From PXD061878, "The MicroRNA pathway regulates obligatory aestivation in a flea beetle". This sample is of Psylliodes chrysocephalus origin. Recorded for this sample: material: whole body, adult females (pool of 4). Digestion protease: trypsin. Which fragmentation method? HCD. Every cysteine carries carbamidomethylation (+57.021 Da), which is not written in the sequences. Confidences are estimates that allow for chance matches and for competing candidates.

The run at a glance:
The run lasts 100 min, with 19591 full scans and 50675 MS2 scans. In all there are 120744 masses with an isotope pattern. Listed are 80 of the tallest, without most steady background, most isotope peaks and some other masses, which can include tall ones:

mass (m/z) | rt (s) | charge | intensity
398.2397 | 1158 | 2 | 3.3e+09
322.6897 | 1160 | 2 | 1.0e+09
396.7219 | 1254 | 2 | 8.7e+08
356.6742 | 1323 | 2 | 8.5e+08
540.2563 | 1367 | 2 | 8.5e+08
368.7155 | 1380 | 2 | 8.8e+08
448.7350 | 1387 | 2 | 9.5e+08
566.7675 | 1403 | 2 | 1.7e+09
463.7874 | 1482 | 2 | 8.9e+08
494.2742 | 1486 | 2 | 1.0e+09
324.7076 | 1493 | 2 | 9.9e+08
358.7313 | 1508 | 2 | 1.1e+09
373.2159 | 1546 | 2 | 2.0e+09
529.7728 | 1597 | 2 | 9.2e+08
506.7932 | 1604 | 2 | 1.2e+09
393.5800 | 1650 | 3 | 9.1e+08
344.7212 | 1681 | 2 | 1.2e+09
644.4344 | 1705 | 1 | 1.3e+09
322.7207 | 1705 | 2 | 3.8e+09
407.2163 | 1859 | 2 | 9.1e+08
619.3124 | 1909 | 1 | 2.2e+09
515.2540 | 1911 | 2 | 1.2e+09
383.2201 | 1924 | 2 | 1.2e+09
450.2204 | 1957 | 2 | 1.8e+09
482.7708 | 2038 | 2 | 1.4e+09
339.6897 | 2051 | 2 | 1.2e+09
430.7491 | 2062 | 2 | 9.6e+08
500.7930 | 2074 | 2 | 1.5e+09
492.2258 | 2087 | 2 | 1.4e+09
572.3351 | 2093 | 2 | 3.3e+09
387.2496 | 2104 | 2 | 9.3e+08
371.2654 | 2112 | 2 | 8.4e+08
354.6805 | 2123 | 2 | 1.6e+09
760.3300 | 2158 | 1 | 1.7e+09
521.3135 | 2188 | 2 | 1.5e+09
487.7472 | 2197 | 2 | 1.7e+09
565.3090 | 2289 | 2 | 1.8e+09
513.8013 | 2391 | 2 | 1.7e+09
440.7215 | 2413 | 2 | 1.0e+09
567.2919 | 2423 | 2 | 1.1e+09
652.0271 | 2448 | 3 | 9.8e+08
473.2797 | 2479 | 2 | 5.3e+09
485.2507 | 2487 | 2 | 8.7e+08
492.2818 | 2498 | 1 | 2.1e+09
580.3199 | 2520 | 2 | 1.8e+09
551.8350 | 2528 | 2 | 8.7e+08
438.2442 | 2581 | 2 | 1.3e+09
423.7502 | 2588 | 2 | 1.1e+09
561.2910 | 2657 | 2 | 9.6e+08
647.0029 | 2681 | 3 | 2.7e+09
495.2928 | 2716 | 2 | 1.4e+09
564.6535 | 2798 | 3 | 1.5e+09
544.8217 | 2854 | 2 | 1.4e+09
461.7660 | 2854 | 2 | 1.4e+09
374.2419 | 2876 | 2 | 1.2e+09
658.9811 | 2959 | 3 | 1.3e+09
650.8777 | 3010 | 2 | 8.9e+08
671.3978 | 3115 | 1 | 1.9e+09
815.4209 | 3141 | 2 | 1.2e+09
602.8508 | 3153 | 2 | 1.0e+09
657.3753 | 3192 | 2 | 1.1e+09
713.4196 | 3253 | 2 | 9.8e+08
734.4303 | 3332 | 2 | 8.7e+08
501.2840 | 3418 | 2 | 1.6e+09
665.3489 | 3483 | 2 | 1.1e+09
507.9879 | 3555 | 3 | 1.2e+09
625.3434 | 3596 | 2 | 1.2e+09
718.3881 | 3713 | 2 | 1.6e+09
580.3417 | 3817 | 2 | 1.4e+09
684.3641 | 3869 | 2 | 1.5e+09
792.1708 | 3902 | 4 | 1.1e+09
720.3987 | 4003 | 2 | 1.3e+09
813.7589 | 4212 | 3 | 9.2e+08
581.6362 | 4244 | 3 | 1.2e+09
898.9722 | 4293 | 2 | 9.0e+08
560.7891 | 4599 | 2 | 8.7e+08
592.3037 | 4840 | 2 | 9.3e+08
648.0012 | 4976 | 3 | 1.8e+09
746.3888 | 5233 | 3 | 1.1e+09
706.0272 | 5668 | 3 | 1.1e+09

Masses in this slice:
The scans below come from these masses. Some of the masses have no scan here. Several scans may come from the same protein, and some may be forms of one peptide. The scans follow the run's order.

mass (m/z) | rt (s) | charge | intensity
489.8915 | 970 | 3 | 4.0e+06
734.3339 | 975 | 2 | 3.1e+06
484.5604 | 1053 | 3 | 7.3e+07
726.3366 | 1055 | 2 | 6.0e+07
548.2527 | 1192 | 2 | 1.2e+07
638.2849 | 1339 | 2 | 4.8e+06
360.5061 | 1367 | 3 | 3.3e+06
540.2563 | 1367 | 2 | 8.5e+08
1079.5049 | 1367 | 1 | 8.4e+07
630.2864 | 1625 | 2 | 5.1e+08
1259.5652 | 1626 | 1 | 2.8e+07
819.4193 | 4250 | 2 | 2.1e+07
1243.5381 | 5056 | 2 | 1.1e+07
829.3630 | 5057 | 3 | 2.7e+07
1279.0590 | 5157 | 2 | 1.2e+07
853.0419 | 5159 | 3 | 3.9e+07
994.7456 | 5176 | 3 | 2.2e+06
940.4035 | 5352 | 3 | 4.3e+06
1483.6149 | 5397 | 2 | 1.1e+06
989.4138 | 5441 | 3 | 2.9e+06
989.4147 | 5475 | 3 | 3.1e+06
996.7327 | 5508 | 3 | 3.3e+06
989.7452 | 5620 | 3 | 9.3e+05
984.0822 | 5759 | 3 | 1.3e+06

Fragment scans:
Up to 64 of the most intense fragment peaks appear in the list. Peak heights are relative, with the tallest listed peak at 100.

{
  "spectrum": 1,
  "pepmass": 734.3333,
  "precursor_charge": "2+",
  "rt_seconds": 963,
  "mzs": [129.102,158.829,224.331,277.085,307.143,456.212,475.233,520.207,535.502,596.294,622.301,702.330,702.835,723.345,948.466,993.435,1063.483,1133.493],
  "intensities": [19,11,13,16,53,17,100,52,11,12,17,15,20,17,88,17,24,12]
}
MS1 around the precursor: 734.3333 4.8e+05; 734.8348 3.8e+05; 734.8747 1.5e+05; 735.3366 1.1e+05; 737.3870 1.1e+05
Top candidate: M(+15.99)EKDPQTFPACK
Estimated confidence: confident, 99%
Also possible: none found
Source protein: Uncharacterized protein (PSYICH_LOCUS2983, A0A9P0CMK9)
Peak assignments:
* 129.102 = y_1-H2O
* 277.085 = b_2
* 307.143 = y_2
* 456.212 = b_4-CH4SO
* 475.233 = y_4
* 520.207 = b_4
* 596.294 = y_10 2+
* 622.301 = y_5
* 702.330 = precursor-CH4SO 2+
* 702.835 = precursor-CH4SO 2+ isotope
* 723.345 = y_6
* 948.466 = y_8
* 993.435 = b_8
* 1063.483 = y_9

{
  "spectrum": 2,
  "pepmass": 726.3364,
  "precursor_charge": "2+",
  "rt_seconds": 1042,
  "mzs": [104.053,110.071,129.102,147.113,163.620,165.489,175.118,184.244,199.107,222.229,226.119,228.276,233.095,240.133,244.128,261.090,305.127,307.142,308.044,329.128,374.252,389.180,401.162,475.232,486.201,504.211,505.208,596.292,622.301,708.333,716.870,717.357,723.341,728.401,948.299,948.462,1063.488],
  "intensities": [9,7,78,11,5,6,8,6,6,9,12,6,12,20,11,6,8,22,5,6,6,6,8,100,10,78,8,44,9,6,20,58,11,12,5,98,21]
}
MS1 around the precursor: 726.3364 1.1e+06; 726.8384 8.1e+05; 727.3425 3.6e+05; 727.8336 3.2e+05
Compared with scan 1, the neutral mass is about 15.99 Da lighter. The peaks in common include scan 1's y_2, y_4, y_5, y_6, y_8, y_9 and y_10 2+. Moved by the same mass: that scan's b_2 to 261.090, b_4 to 504.211.
Top candidate: MEKDPQTFPACK
Estimated confidence: confident, 99%
Also possible: none found
Source protein: Uncharacterized protein (PSYICH_LOCUS2983, A0A9P0CMK9)
Peak assignments:
* 104.053 = M immonium
* 129.102 = y_1-H2O
* 147.113 = y_1
* 226.119 = internal-PQ
* 233.095 = a_2
* 244.128 = internal-KD
* 261.090 = b_2
* 307.142 = y_2
* 329.128 = internal-PAC
* 389.180 = b_3
* 475.232 = y_4
* 486.201 = b_4-H2O
* 504.211 = b_4
* 596.292 = y_10 2+
* 622.301 = y_5
* 723.341 = y_6
* 948.462 = y_8
* 1063.488 = y_9

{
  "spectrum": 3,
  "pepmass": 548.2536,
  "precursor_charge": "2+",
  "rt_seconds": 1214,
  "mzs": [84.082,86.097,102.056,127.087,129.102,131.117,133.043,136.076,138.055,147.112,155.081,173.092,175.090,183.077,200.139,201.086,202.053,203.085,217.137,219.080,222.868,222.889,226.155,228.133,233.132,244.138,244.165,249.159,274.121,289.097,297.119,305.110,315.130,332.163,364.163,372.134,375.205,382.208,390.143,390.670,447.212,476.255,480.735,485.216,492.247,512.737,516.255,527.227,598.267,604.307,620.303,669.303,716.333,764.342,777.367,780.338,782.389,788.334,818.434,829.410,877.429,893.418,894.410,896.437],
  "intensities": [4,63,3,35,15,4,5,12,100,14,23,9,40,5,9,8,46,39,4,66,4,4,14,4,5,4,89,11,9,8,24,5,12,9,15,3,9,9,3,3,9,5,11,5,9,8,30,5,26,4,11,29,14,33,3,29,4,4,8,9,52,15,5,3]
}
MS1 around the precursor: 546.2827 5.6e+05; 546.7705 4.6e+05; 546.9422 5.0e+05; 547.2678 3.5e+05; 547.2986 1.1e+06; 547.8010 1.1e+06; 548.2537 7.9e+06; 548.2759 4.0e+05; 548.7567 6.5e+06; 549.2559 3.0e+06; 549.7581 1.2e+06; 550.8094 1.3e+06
Top candidate: AM(+15.99)ICQTMPK
Estimated confidence: confident, 99%
Also possible: none found
Source protein: Uncharacterized protein (PSYICH_LOCUS2983, A0A9P0CMK9)
Peak assignments:
* 84.082 = K-NH3 immonium
* 86.097 = L/I immonium
* 129.102 = y_1-H2O
* 133.043 = C(cam) immonium
* 147.112 = y_1
* 155.081 = b_2-CH4SO
* 219.080 = b_2
* 226.155 = y_2-H2O
* 244.165 = y_2
* 332.163 = b_3
* 372.134 = internal-CQT-H2O
* 375.205 = y_3
* 390.143 = internal-CQT
* 476.255 = y_4
* 480.735 = y_8-CH4SO 2+
* 512.737 = y_8 2+
* 516.255 = precursor-CH4SO 2+
* 604.307 = y_5
* 764.342 = y_6
* 877.429 = y_7

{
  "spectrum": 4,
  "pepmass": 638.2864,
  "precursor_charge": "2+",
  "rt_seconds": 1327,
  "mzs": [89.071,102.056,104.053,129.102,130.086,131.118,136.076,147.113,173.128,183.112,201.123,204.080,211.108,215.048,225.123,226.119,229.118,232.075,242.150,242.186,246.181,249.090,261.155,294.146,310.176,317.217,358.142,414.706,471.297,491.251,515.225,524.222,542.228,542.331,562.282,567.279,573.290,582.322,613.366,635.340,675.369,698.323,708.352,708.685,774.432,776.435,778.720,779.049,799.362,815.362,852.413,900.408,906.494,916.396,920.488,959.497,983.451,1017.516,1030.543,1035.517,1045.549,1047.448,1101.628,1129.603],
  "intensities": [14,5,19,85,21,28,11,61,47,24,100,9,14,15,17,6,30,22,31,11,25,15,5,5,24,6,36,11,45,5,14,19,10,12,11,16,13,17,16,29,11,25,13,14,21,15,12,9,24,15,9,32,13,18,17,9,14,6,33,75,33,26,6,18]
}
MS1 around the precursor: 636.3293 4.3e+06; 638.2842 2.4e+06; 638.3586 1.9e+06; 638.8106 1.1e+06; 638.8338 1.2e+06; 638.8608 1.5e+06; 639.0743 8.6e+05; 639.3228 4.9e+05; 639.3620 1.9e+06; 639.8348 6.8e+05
Top candidate: EVM(+15.99)TTMEQYK
Estimated confidence: confident, 98%
Also possible: none found
Source protein: Uncharacterized protein (PSYICH_LOCUS2983, A0A9P0CMK9)
Peak assignments:
* 102.056 = a_1
* 104.053 = M immonium
* 129.102 = y_1-H2O
* 130.086 = y_1-NH3
* 136.076 = Y immonium
* 147.113 = y_1
* 201.123 = a_2
* 211.108 = b_2-H2O
* 229.118 = b_2
* 310.176 = y_2
* 358.142 = b_3-H2O
* 515.225 = y_8-H2O 2+
* 524.222 = y_8 2+
* 567.279 = y_4
* 698.323 = y_5
* 799.362 = y_6
* 900.408 = y_7
* 983.451 = y_8-CH4SO
* 1047.448 = y_8

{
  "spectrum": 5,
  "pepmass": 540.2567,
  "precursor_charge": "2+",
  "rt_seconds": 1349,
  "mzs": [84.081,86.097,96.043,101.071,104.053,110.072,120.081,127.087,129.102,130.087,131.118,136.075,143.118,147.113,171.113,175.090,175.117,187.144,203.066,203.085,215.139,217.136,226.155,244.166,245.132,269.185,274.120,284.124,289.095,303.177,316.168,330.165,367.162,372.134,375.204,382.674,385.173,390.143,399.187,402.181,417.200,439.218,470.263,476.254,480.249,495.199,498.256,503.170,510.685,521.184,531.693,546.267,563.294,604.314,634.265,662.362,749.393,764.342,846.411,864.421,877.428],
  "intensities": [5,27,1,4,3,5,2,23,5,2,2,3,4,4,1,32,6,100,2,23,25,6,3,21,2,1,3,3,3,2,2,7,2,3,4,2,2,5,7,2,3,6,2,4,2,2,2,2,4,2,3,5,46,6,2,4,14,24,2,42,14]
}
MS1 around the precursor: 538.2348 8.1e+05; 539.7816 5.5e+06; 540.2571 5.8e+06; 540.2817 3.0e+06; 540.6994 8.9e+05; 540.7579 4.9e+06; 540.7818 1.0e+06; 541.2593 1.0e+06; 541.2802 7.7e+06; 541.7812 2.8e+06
Compared with scan 3, the neutral mass is about 15.99 Da lighter. The peaks in common include that scan's y_1, y_2, y_3, y_4, y_5, y_6 and y_7. Shifted by that mass: that scan's b_2 to 203.085, b_3 to 316.168.
Top candidate: AMICQTMPK
Estimated confidence: confident, 99%
Also possible: none found
Source protein: Uncharacterized protein (PSYICH_LOCUS2983, A0A9P0CMK9)
Peak assignments:
* 84.081 = K-NH3 immonium
* 86.097 = L/I immonium
* 101.071 = Q immonium
* 104.053 = M immonium
* 129.102 = y_1-H2O
* 130.087 = y_1-NH3
* 147.113 = y_1
* 175.090 = a_2
* 203.085 = b_2
* 226.155 = y_2-H2O
* 244.166 = y_2
* 316.168 = b_3
* 372.134 = internal-CQT-H2O
* 375.204 = y_3
* 382.674 = y_6 2+
* 390.143 = internal-CQT
* 402.181 = internal-ICQ
* 439.218 = y_7 2+
* 476.254 = y_4
* 521.184 = internal-CQTM
* 604.314 = y_5
* 764.342 = y_6
* 877.428 = y_7
Probable co-eluting peptide: TIDSVPYQR, charge 2, m/z 539.78; its peaks: y_1 175.117, b_2 215.139, y_2 303.177, b_3 330.165, b_4 417.200, y_4 563.294, y_5 662.362, y_6 749.393, y_7 864.421

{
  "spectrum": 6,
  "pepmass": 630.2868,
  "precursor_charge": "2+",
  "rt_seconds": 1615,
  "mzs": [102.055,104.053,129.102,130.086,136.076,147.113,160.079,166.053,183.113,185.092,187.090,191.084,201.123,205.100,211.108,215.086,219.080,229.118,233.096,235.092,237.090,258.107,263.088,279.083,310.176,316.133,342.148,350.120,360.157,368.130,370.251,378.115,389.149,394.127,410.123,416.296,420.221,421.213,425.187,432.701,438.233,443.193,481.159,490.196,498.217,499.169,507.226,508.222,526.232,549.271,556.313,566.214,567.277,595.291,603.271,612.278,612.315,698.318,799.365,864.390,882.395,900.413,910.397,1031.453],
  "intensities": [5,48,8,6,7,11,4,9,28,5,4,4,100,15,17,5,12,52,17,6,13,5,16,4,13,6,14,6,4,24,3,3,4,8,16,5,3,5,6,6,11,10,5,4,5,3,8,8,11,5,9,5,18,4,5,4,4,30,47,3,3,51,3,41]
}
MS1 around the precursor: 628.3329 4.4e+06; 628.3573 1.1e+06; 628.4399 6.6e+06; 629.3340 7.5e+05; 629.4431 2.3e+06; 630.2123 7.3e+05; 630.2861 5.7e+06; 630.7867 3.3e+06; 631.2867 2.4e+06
Against scan 4, this peptide measures about 16.00 Da lighter. The peaks in common include scan 4's b_2, y_1, y_2, y_4, y_5, y_6 and y_7. Moved by the same mass: that scan's y_8 to 1031.453.
Top candidate: EVMTTMEQYK
Estimated confidence: confident, 99%
Also possible: none found
Source protein: Uncharacterized protein (PSYICH_LOCUS2983, A0A9P0CMK9)
Peak assignments:
* 102.055 = a_1
* 104.053 = M immonium
* 129.102 = y_1-H2O
* 130.086 = y_1-NH3
* 136.076 = Y immonium
* 147.113 = y_1
* 201.123 = a_2
* 205.100 = internal-MT-CO
* 211.108 = b_2-H2O
* 215.086 = internal-MT-H2O
* 229.118 = b_2
* 233.096 = internal-MT
* 258.107 = internal-EQ
* 310.176 = y_2
* 342.148 = b_3-H2O
* 360.157 = b_3
* 389.149 = internal-MEQ
* 420.221 = y_3-H2O
* 421.213 = y_3-NH3
* 438.233 = y_3
* 443.193 = b_4-H2O
* 490.196 = internal-TMEQ
* 507.226 = y_8-H2O 2+
* 549.271 = y_4-H2O
* 567.277 = y_4
* 698.318 = y_5
* 799.365 = y_6
* 882.395 = y_7-H2O
* 900.413 = y_7
* 1031.453 = y_8

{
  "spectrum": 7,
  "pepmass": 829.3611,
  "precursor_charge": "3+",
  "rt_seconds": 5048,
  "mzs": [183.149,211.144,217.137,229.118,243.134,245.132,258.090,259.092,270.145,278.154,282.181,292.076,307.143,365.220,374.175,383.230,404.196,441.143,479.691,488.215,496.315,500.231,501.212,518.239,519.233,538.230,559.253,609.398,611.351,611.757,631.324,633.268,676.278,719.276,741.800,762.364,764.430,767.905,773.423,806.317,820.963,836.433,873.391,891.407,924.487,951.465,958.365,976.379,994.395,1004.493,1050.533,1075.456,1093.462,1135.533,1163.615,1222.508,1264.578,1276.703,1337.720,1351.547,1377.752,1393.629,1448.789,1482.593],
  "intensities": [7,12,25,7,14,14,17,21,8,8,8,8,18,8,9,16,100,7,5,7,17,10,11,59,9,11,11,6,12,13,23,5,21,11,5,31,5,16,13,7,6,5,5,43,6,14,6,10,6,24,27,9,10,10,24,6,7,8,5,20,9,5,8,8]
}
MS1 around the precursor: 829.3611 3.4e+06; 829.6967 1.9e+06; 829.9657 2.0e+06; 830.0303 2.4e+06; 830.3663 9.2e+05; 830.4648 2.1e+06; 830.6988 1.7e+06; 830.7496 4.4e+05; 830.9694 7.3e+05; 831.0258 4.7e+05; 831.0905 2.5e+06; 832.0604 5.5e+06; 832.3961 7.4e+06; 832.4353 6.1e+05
Top candidate: MIDQACSSTVEEMLEMLNPCK
Estimated confidence: confident, 99%
Also possible: none found
Source protein: Uncharacterized protein (PSYICH_LOCUS2983, A0A9P0CMK9)
Peak assignments:
* 217.137 = a_2
* 229.118 = internal-ID
* 243.134 = internal-LE
* 245.132 = b_2
* 258.090 = internal-PC
* 259.092 = internal-EE
* 307.143 = y_2
* 374.175 = internal-EML
* 404.196 = y_3
* 488.215 = b_4
* 500.231 = y_4-H2O
* 501.212 = y_4-NH3
* 518.239 = y_4
* 559.253 = b_5
* 631.324 = y_5
* 762.364 = y_6
* 806.317 = b_7
* 873.391 = y_7-H2O
* 891.407 = y_7
* 976.379 = b_9-H2O
* 994.395 = b_9
* 1004.493 = y_8
* 1075.456 = b_10-H2O
* 1093.462 = b_10
* 1135.533 = y_9
* 1222.508 = b_11
* 1264.578 = y_10
* 1351.547 = b_12
* 1393.629 = y_11
* 1482.593 = b_13

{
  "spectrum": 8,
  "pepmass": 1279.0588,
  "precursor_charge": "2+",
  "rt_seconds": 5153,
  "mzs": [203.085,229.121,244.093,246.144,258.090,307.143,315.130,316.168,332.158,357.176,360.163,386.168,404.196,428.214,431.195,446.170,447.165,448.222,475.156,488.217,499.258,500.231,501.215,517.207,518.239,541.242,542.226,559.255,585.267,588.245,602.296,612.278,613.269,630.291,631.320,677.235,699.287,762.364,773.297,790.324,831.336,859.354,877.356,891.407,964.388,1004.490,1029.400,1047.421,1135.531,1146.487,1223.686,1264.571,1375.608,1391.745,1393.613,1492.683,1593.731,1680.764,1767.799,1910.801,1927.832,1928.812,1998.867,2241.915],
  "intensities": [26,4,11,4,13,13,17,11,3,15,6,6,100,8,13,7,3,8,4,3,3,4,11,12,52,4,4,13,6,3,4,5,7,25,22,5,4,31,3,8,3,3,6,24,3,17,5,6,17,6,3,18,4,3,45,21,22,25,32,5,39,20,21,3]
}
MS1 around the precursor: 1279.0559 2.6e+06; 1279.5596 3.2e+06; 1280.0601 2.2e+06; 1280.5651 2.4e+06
Against scan 7, this peptide measures about 71.04 Da heavier. The peaks in common include scan 7's y_4, y_5, y_6, y_7, y_8, y_9, y_10 and y_11. Moved by the same mass: that scan's b_2 to 316.168 (b_3 here), b_4 to 559.255 (b_5 here), b_5 to 630.291 (b_6 here), b_7 to 877.356 (b_8 here).
Top candidate: AMIDQACSSTVEEMLEMLNPCK
Estimated confidence: confident, 99%
Also possible: none found
Source protein: Uncharacterized protein (PSYICH_LOCUS2983, A0A9P0CMK9)
Peak assignments:
* 203.085 = b_2
* 244.093 = internal-DQ
* 258.090 = internal-PC
* 307.143 = y_2
* 315.130 = internal-DQA
* 316.168 = b_3
* 357.176 = internal-IDQ
* 404.196 = y_3
* 428.214 = internal-IDQA
* 431.195 = b_4
* 447.165 = internal-QACS
* 488.217 = internal-MIDQ
* 500.231 = y_4-H2O
* 501.215 = y_4-NH3
* 518.239 = y_4
* 541.242 = b_5-H2O
* 542.226 = b_5-NH3
* 559.255 = b_5
* 602.296 = a_6
* 612.278 = b_6-H2O
* 613.269 = b_6-NH3
* 630.291 = b_6
* 631.320 = y_5
* 762.364 = y_6
* 773.297 = b_7-NH3
* 790.324 = b_7
* 877.356 = b_8
* 891.407 = y_7
* 964.388 = b_9
* 1004.490 = y_8
* 1047.421 = b_10-H2O
* 1135.531 = y_9
* 1146.487 = b_11-H2O
* 1264.571 = y_10
* 1375.608 = y_11-H2O
* 1393.613 = y_11
* 1492.683 = y_12
* 1593.731 = y_13
* 1680.764 = y_14
* 1767.799 = y_15
* 1910.801 = y_16-NH3
* 1927.832 = y_16
* 1998.867 = y_17

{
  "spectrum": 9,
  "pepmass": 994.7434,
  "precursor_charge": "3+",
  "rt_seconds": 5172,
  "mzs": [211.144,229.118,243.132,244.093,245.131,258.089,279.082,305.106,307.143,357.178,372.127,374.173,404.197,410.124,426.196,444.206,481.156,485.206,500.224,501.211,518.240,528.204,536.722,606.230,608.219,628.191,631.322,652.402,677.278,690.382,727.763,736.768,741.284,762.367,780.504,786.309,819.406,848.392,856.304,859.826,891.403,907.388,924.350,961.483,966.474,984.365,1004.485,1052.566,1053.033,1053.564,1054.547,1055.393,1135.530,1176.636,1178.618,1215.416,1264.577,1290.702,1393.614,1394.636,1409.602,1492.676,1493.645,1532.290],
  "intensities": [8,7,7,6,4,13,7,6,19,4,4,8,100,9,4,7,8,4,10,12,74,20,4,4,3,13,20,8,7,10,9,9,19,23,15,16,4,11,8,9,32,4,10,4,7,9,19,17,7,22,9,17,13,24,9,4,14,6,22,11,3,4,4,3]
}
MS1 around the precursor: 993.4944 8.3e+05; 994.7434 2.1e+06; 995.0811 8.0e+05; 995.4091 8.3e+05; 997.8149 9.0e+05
Compared with scan 8, this peptide measures about 425.11 Da heavier. The peaks in common include that scan's y_5, y_6, y_7, y_8, y_9, y_10, y_11 and y_12. Shifted by that mass: scan 8's b_2 to 628.191 (b_5 here), b_3 to 741.284 (b_6 here), b_4 to 856.304 (b_7 here), b_5 to 984.365 (b_8 here), b_6 to 1055.393 (b_9 here).
Top candidate: M(+15.99)MMAM(+15.99)IDQACSSTVEEMLEMLNPCK
Estimated confidence: likely, 75%
Also possible: MM(+15.99)MAM(+15.99)IDQACSSTVEEMLEMLNPCK [unlikely, 25%]
These differ only in where the modification sits.
Source protein: Uncharacterized protein (PSYICH_LOCUS2983, A0A9P0CMK9)
Peak assignments for the leading candidate:
* 229.118 = internal-ID
* 243.132 = internal-LE
* 244.093 = internal-DQ
* 245.131 = internal-ML
* 258.089 = internal-PC
* 279.082 = b_2
* 307.143 = y_2
* 357.178 = internal-IDQ
* 374.173 = internal-EML
* 404.197 = y_3
* 410.124 = b_3
* 481.156 = b_4
* 500.224 = y_4-H2O
* 501.211 = y_4-NH3
* 518.240 = y_4
* 628.191 = b_5
* 631.322 = y_5
* 677.278 = b_6-CH4SO
* 741.284 = b_6
* 762.367 = y_6
* 856.304 = b_7
* 891.403 = y_7
* 984.365 = b_8
* 1004.485 = y_8
* 1055.393 = b_9
* 1135.530 = y_9
* 1215.416 = b_10
* 1264.577 = y_10
* 1393.614 = y_11
* 1409.602 = y_24-NH3 2+
* 1492.676 = y_12

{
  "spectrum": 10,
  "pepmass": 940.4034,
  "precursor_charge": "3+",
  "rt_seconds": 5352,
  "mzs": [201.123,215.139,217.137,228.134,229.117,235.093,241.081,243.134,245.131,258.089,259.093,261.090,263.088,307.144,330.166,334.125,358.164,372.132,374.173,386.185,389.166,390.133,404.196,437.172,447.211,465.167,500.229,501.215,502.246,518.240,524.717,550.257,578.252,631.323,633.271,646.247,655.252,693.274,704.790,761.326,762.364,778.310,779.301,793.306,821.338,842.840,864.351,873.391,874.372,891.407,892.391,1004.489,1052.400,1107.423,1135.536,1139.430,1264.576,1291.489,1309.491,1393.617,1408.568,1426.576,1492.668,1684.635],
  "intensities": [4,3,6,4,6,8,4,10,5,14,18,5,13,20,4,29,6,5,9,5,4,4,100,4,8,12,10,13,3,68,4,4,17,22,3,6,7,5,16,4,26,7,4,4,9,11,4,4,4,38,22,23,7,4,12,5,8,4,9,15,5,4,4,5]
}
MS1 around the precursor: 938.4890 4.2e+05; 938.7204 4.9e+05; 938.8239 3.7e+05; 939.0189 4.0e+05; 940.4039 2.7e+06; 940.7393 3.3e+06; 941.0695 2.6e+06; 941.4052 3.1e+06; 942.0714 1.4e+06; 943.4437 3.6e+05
Compared with scan 8, this peptide measures about 262.09 Da heavier. Recurring here: scan 8's y_5, y_6, y_7, y_8, y_9, y_10, y_11 and y_12. Moved by the same mass: that scan's b_2 to 465.167 (b_4 here), b_3 to 578.252 (b_5 here), b_4 to 693.274 (b_6 here), b_5 to 821.338 (b_7 here), b_7 to 1052.400 (b_9 here).
Top candidate: MMAMIDQACSSTVEEMLEMLNPCK
Estimated confidence: confident, 99%
Also possible: none found
Source protein: Uncharacterized protein (PSYICH_LOCUS2983, A0A9P0CMK9)
Peak assignments:
* 201.123 = internal-TV
* 215.139 = internal-LE-CO
* 217.137 = internal-MI-CO
* 228.134 = internal-LN
* 229.117 = internal-ID
* 235.093 = a_2
* 241.081 = internal-EE-H2O
* 243.134 = internal-LE
* 245.131 = internal-MI
* 258.089 = internal-PC
* 259.093 = internal-EE
* 261.090 = internal-EM
* 263.088 = b_2
* 307.144 = y_2
* 330.166 = internal-TVE
* 334.125 = b_3
* 358.164 = internal-VEE
* 372.132 = internal-NPC
* 374.173 = internal-EML
* 386.185 = y_3-H2O
* 390.133 = internal-EEM
* 404.196 = y_3
* 437.172 = a_4
* 447.211 = internal-MAMI
* 465.167 = b_4
* 500.229 = y_4-H2O
* 501.215 = y_4-NH3
* 518.240 = y_4
* 550.257 = a_5
* 578.252 = b_5
* 631.323 = y_5
* 693.274 = b_6
* 762.364 = y_6
* 821.338 = b_7
* 873.391 = y_7-H2O
* 874.372 = b_8-H2O
* 891.407 = y_7
* 1004.489 = y_8
* 1052.400 = b_9
* 1135.536 = y_9
* 1139.430 = b_10
* 1264.576 = y_10
* 1309.491 = b_12-H2O
* 1393.617 = y_11
* 1408.568 = b_13-H2O
* 1426.576 = b_13
* 1492.668 = y_12

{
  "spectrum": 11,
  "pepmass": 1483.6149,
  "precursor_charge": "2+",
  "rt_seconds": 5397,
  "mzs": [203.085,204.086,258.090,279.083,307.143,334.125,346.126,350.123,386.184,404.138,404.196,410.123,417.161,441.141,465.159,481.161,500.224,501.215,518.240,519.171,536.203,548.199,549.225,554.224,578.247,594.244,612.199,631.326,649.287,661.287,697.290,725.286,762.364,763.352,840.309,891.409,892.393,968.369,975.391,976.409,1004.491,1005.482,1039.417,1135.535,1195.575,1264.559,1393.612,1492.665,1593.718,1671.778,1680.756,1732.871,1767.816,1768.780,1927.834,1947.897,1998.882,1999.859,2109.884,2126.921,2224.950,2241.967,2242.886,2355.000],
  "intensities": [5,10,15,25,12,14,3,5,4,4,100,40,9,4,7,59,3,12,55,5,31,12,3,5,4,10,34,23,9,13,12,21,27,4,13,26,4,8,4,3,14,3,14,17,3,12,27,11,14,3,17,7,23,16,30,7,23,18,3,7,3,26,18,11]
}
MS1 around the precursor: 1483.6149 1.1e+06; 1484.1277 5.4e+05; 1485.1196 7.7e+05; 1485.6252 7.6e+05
Relative to scan 10, this peptide measures about 147.03 Da heavier. Recurring here: that scan's y_5, y_6, y_7, y_8, y_9, y_10, y_11 and y_12. Shifted by that mass: scan 10's b_2 to 410.123 (b_3 here), b_3 to 481.161 (b_4 here), b_4 to 612.199 (b_5 here), b_5 to 725.286 (b_6 here), b_6 to 840.309 (b_7 here).
Top candidate: M(+15.99)MMAMIDQACSSTVEEMLEMLNPCK
Estimated confidence: possible, 55%
Also possible: MM(+15.99)MAMIDQACSSTVEEMLEMLNPCK [possible, 40%]
These differ only in where the modification sits.
Source protein: Uncharacterized protein (PSYICH_LOCUS2983, A0A9P0CMK9)
Peak assignments for the leading candidate:
* 203.085 = internal-MA
* 258.090 = internal-PC
* 279.083 = b_2
* 307.143 = y_2
* 334.125 = internal-MMA
* 346.126 = b_3-CH4SO
* 386.184 = y_3-H2O
* 404.196 = y_3
* 410.123 = b_3
* 417.161 = b_4-CH4SO
* 481.161 = b_4
* 501.215 = y_4-NH3
* 518.240 = y_4
* 548.199 = b_5-CH4SO
* 612.199 = b_5
* 631.326 = y_5
* 661.287 = b_6-CH4SO
* 697.290 = a_6
* 725.286 = b_6
* 762.364 = y_6
* 840.309 = b_7
* 891.409 = y_7
* 968.369 = b_8
* 1004.491 = y_8
* 1039.417 = b_9
* 1135.535 = y_9
* 1264.559 = y_10
* 1393.612 = y_11
* 1492.665 = y_12
* 1593.718 = y_13
* 1680.756 = y_14
* 1767.816 = y_15
* 1927.834 = y_16
* 1998.882 = y_17
* 2109.884 = y_18-NH3
* 2126.921 = y_18
* 2224.950 = y_19-NH3
* 2241.967 = y_19
* 2355.000 = y_20

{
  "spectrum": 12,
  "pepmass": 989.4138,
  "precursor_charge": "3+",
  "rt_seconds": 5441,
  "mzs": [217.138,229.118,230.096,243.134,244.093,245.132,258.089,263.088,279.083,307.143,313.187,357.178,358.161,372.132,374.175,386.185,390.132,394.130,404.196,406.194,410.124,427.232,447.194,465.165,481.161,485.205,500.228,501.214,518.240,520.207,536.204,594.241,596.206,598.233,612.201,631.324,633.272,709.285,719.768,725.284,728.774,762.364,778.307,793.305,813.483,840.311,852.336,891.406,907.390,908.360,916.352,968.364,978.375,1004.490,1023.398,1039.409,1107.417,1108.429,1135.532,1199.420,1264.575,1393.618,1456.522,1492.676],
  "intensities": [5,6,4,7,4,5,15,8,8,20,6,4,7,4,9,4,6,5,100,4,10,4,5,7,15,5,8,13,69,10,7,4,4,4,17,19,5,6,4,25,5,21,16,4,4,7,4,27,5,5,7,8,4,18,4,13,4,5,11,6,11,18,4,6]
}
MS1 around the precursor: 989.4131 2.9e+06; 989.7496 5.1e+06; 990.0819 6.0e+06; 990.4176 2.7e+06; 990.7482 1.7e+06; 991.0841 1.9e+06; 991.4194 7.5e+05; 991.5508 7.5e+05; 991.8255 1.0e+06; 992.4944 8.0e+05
Compared with scan 10, this peptide measures about 147.03 Da heavier. Shared peaks include that scan's y_5, y_6, y_7, y_8, y_9, y_10, y_11 and y_12. Moved by the same mass: that scan's b_2 to 410.124 (b_3 here), b_3 to 481.161 (b_4 here), b_4 to 612.201 (b_5 here), b_5 to 725.284 (b_6 here), b_6 to 840.311 (b_7 here).
Top candidate: M(+15.99)MMAMIDQACSSTVEEMLEMLNPCK
Estimated confidence: possible, 55%
Also possible: MM(+15.99)MAMIDQACSSTVEEMLEMLNPCK [unlikely, 20%]; MMM(+15.99)AMIDQACSSTVEEMLEMLNPCK [unlikely, 15%]; MMMAM(+15.99)IDQACSSTVEEMLEMLNPCK [unlikely, 10%]
These differ only in where the modification sits.
Source protein: Uncharacterized protein (PSYICH_LOCUS2983, A0A9P0CMK9)
Peak assignments for the leading candidate:
* 217.138 = internal-MI-CO
* 229.118 = internal-ID
* 230.096 = internal-PC-CO
* 243.134 = internal-LE
* 244.093 = internal-DQ
* 245.132 = internal-MI
* 258.089 = internal-PC
* 263.088 = internal-MM
* 279.083 = b_2
* 307.143 = y_2
* 357.178 = internal-IDQ
* 358.161 = internal-VEE
* 372.132 = internal-NPC
* 374.175 = internal-EML
* 386.185 = y_3-H2O
* 390.132 = internal-EEM
* 404.196 = y_3
* 410.124 = b_3
* 465.165 = internal-MMAM
* 481.161 = b_4
* 500.228 = y_4-H2O
* 501.214 = y_4-NH3
* 518.240 = y_4
* 612.201 = b_5
* 631.324 = y_5
* 725.284 = b_6
* 762.364 = y_6
* 840.311 = b_7
* 891.406 = y_7
* 968.364 = b_8
* 1004.490 = y_8
* 1039.409 = b_9
* 1135.532 = y_9
* 1264.575 = y_10
* 1393.618 = y_11
* 1492.676 = y_12

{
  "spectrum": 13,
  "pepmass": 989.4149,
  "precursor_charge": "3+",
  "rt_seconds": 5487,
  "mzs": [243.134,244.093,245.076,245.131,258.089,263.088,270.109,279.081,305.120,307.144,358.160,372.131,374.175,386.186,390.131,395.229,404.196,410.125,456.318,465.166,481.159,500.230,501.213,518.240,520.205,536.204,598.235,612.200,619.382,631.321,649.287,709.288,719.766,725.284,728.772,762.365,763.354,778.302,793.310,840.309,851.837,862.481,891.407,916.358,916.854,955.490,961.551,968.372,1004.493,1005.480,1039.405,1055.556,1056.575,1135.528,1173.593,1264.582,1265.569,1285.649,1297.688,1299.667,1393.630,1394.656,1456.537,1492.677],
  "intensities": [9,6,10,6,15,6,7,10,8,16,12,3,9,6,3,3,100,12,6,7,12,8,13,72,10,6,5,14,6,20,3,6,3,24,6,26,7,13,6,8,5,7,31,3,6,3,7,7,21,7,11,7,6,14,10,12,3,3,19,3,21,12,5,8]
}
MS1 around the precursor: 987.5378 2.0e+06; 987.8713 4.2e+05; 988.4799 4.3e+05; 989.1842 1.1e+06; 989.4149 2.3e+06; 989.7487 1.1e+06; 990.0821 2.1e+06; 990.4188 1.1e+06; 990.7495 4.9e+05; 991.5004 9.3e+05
Top candidate: M(+15.99)MMAMIDQACSSTVEEMLEMLNPCK
Estimated confidence: possible, 45%
Also possible: MMM(+15.99)AMIDQACSSTVEEMLEMLNPCK [unlikely, 35%]; MM(+15.99)MAMIDQACSSTVEEMLEMLNPCK [unlikely, 15%]
These differ only in where the modification sits.
Source protein: Uncharacterized protein (PSYICH_LOCUS2983, A0A9P0CMK9)
Peak assignments for the leading candidate:
* 243.134 = internal-LE
* 244.093 = internal-DQ
* 245.131 = internal-MI
* 258.089 = internal-PC
* 263.088 = internal-MM
* 279.081 = b_2
* 307.144 = y_2
* 358.160 = internal-VEE
* 372.131 = internal-NPC
* 374.175 = internal-EML
* 386.186 = y_3-H2O
* 390.131 = internal-EEM
* 404.196 = y_3
* 410.125 = b_3
* 465.166 = internal-MMAM
* 481.159 = b_4
* 500.230 = y_4-H2O
* 501.213 = y_4-NH3
* 518.240 = y_4
* 612.200 = b_5
* 631.321 = y_5
* 725.284 = b_6
* 762.365 = y_6
* 840.309 = b_7
* 891.407 = y_7
* 968.372 = b_8
* 1004.493 = y_8
* 1039.405 = b_9
* 1135.528 = y_9
* 1264.582 = y_10
* 1393.630 = y_11
* 1456.537 = b_13-H2O
* 1492.677 = y_12

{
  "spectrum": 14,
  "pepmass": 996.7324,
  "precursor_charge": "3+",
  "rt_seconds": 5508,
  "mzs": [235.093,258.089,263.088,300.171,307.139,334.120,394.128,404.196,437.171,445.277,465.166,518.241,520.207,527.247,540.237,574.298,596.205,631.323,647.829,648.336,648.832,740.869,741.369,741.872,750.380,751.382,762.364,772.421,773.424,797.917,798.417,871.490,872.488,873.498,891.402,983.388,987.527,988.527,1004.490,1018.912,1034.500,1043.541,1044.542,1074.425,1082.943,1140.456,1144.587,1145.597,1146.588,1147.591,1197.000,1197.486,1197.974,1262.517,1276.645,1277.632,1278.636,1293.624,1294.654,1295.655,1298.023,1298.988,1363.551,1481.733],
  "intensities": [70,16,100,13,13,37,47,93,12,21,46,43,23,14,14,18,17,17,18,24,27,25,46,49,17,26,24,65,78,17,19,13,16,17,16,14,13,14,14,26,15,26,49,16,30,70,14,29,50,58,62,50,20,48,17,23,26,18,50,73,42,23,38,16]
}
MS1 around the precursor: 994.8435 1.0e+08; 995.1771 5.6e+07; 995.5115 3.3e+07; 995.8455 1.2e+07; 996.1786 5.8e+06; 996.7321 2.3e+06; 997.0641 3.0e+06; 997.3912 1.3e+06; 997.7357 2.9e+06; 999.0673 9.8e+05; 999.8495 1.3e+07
Against scan 10, the neutral mass is about 168.99 Da heavier. Recurring here: scan 10's b_2, y_2, y_3, y_4, y_5, y_6, y_7 and y_8.
Top candidate: MMMAMIDQACSSTVEEMLEMLNPCK with a calcium ion in place of two protons (+37.947 Da) (unlocalised)
Estimated confidence: probable, 90%
Also possible: none found
Source protein: Uncharacterized protein (PSYICH_LOCUS2983, A0A9P0CMK9)
Peak assignments:
* 235.093 = a_2
* 258.089 = internal-PC
* 263.088 = b_2
* 307.139 = y_2
* 394.128 = b_3
* 404.196 = y_3
* 437.171 = a_4
* 465.166 = b_4
* 518.241 = y_4
* 596.205 = b_5
* 631.323 = y_5
* 762.364 = y_6
* 891.402 = y_7
* 983.388 = y_16 2+
* 1004.490 = y_8
* 1018.912 = y_17 2+
* 1074.425 = y_18-NH3 2+
* 1082.943 = y_18 2+
* 1140.456 = y_19 2+
* 1197.000 = y_20 2+
* 1262.517 = y_21 2+
* 1298.023 = y_22 2+
* 1363.551 = y_23 2+

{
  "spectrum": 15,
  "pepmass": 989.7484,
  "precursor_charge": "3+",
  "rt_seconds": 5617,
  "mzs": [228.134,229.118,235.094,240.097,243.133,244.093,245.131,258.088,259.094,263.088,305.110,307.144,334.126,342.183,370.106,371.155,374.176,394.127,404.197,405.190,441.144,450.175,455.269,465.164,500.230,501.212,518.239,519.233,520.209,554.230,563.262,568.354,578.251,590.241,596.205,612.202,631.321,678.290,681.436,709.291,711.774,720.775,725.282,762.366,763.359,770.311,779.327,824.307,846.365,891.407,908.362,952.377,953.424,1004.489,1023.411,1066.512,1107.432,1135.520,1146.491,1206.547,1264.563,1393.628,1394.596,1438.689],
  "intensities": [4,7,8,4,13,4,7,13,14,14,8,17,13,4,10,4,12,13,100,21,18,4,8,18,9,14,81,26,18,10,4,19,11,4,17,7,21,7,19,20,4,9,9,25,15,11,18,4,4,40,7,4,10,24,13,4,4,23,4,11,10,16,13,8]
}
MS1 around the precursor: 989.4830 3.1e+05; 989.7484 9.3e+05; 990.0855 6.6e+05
Top candidate: MMMAM(+15.99)IDQACSSTVEEMLEMLNPCK isolated at M+1
Estimated confidence: likely, 80%
Also possible: MMMAMIDQACSSTVEEM(+15.99)LEMLNPCK isolated at M+1 [unlikely, 20%]
These differ only in where the modification sits.
Source protein: Uncharacterized protein (PSYICH_LOCUS2983, A0A9P0CMK9)
Peak assignments for the leading candidate:
* 228.134 = internal-LN
* 229.118 = internal-ID
* 235.094 = a_2
* 243.133 = internal-LE
* 244.093 = internal-DQ
* 245.131 = internal-ML
* 258.088 = internal-PC
* 259.094 = internal-EE
* 263.088 = b_2
* 307.144 = y_2
* 334.126 = internal-MMA
* 374.176 = internal-EML
* 394.127 = b_3
* 404.197 = y_3
* 465.164 = b_4
* 500.230 = y_4-H2O
* 501.212 = y_4-NH3
* 518.239 = y_4
* 612.202 = b_5
* 631.321 = y_5
* 725.282 = b_6
* 762.366 = y_6
* 891.407 = y_7
* 1004.489 = y_8
* 1135.520 = y_9
* 1264.563 = y_10
* 1393.628 = y_11

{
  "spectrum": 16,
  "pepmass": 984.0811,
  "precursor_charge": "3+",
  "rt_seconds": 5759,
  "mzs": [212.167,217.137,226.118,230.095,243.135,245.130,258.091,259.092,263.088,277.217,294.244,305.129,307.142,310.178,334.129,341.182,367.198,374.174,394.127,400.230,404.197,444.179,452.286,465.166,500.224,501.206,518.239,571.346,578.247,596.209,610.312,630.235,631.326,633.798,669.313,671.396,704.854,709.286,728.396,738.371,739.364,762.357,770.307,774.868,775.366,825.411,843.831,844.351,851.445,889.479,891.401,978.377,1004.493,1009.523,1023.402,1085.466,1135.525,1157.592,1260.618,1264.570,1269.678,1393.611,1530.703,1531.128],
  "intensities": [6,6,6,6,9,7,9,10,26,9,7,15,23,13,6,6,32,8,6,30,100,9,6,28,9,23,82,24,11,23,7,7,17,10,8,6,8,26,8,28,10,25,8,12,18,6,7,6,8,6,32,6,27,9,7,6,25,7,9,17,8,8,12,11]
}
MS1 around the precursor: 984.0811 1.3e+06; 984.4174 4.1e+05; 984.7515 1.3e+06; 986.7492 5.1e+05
Against scan 14, this peptide measures about 37.95 Da lighter. The peaks in common include that scan's b_5, y_2, y_3, y_4, y_5, y_6, y_7 and y_8.
Top candidate: MMMAMIDQACSSTVEEMLEMLNPCK
Estimated confidence: confident, 99%
Also possible: none found
Source protein: Uncharacterized protein (PSYICH_LOCUS2983, A0A9P0CMK9)
Peak assignments:
* 217.137 = internal-MI-CO
* 230.095 = internal-PC-CO
* 243.135 = internal-LE
* 245.130 = internal-MI
* 258.091 = internal-PC
* 259.092 = internal-EE
* 263.088 = b_2
* 307.142 = y_2
* 374.174 = internal-EML
* 394.127 = b_3
* 404.197 = y_3
* 465.166 = b_4
* 500.224 = y_4-H2O
* 501.206 = y_4-NH3
* 518.239 = y_4
* 596.209 = b_5
* 631.326 = y_5
* 709.286 = b_6
* 762.357 = y_6
* 891.401 = y_7
* 1004.493 = y_8
* 1023.402 = b_9
* 1135.525 = y_9
* 1264.570 = y_10
* 1393.611 = y_11

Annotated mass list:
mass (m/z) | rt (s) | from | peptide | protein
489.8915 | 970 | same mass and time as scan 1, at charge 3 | M(+15.99)EKDPQTFPACK | Uncharacterized protein (A0A9P0CMK9)
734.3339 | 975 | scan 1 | M(+15.99)EKDPQTFPACK | Uncharacterized protein (A0A9P0CMK9)
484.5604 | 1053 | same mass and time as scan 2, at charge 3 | MEKDPQTFPACK | Uncharacterized protein (A0A9P0CMK9)
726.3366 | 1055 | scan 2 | MEKDPQTFPACK | Uncharacterized protein (A0A9P0CMK9)
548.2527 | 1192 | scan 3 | AM(+15.99)ICQTMPK | Uncharacterized protein (A0A9P0CMK9)
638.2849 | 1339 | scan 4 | EVM(+15.99)TTMEQYK | Uncharacterized protein (A0A9P0CMK9)
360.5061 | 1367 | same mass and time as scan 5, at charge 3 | AMICQTMPK | Uncharacterized protein (A0A9P0CMK9)
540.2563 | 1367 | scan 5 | AMICQTMPK | Uncharacterized protein (A0A9P0CMK9)
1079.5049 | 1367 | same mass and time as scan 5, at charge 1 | AMICQTMPK | Uncharacterized protein (A0A9P0CMK9)
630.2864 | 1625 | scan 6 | EVMTTMEQYK | Uncharacterized protein (A0A9P0CMK9)
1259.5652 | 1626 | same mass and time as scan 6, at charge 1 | EVMTTMEQYK | Uncharacterized protein (A0A9P0CMK9)
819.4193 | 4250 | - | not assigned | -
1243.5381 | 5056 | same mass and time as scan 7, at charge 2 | MIDQACSSTVEEMLEMLNPCK | Uncharacterized protein (A0A9P0CMK9)
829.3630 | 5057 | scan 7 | MIDQACSSTVEEMLEMLNPCK | Uncharacterized protein (A0A9P0CMK9)
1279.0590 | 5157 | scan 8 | AMIDQACSSTVEEMLEMLNPCK | Uncharacterized protein (A0A9P0CMK9)
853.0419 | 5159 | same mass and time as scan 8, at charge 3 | AMIDQACSSTVEEMLEMLNPCK | Uncharacterized protein (A0A9P0CMK9)
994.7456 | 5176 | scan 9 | M(+15.99)MMAM(+15.99)IDQACSSTVEEMLEMLNPCK (site uncertain) | Uncharacterized protein (A0A9P0CMK9)
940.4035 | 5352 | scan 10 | MMAMIDQACSSTVEEMLEMLNPCK | Uncharacterized protein (A0A9P0CMK9)
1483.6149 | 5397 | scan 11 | M(+15.99)MMAMIDQACSSTVEEMLEMLNPCK (site uncertain) | Uncharacterized protein (A0A9P0CMK9)
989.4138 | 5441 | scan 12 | M(+15.99)MMAMIDQACSSTVEEMLEMLNPCK (site uncertain) | Uncharacterized protein (A0A9P0CMK9)
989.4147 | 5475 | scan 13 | M(+15.99)MMAMIDQACSSTVEEMLEMLNPCK (site uncertain) | Uncharacterized protein (A0A9P0CMK9)
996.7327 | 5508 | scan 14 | MMMAMIDQACSSTVEEMLEMLNPCK and a calcium ion in place of two protons (+37.947 Da), position not fixed by the fragments | Uncharacterized protein (A0A9P0CMK9)
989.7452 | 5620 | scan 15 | MMMAM(+15.99)IDQACSSTVEEMLEMLNPCK isolated at M+1 (site uncertain) | Uncharacterized protein (A0A9P0CMK9)
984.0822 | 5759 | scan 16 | MMMAMIDQACSSTVEEMLEMLNPCK | Uncharacterized protein (A0A9P0CMK9)

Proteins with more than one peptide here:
- Scans 1, 2, 3, 4, 5, 6, 7, 8, 9, 10, 11, 12, 13, 14, 15 and 16: 7 peptides of Uncharacterized protein (PSYICH_LOCUS2983, A0A9P0CMK9). These scans cover residues 126-172 and 179-187 of its 230 residues.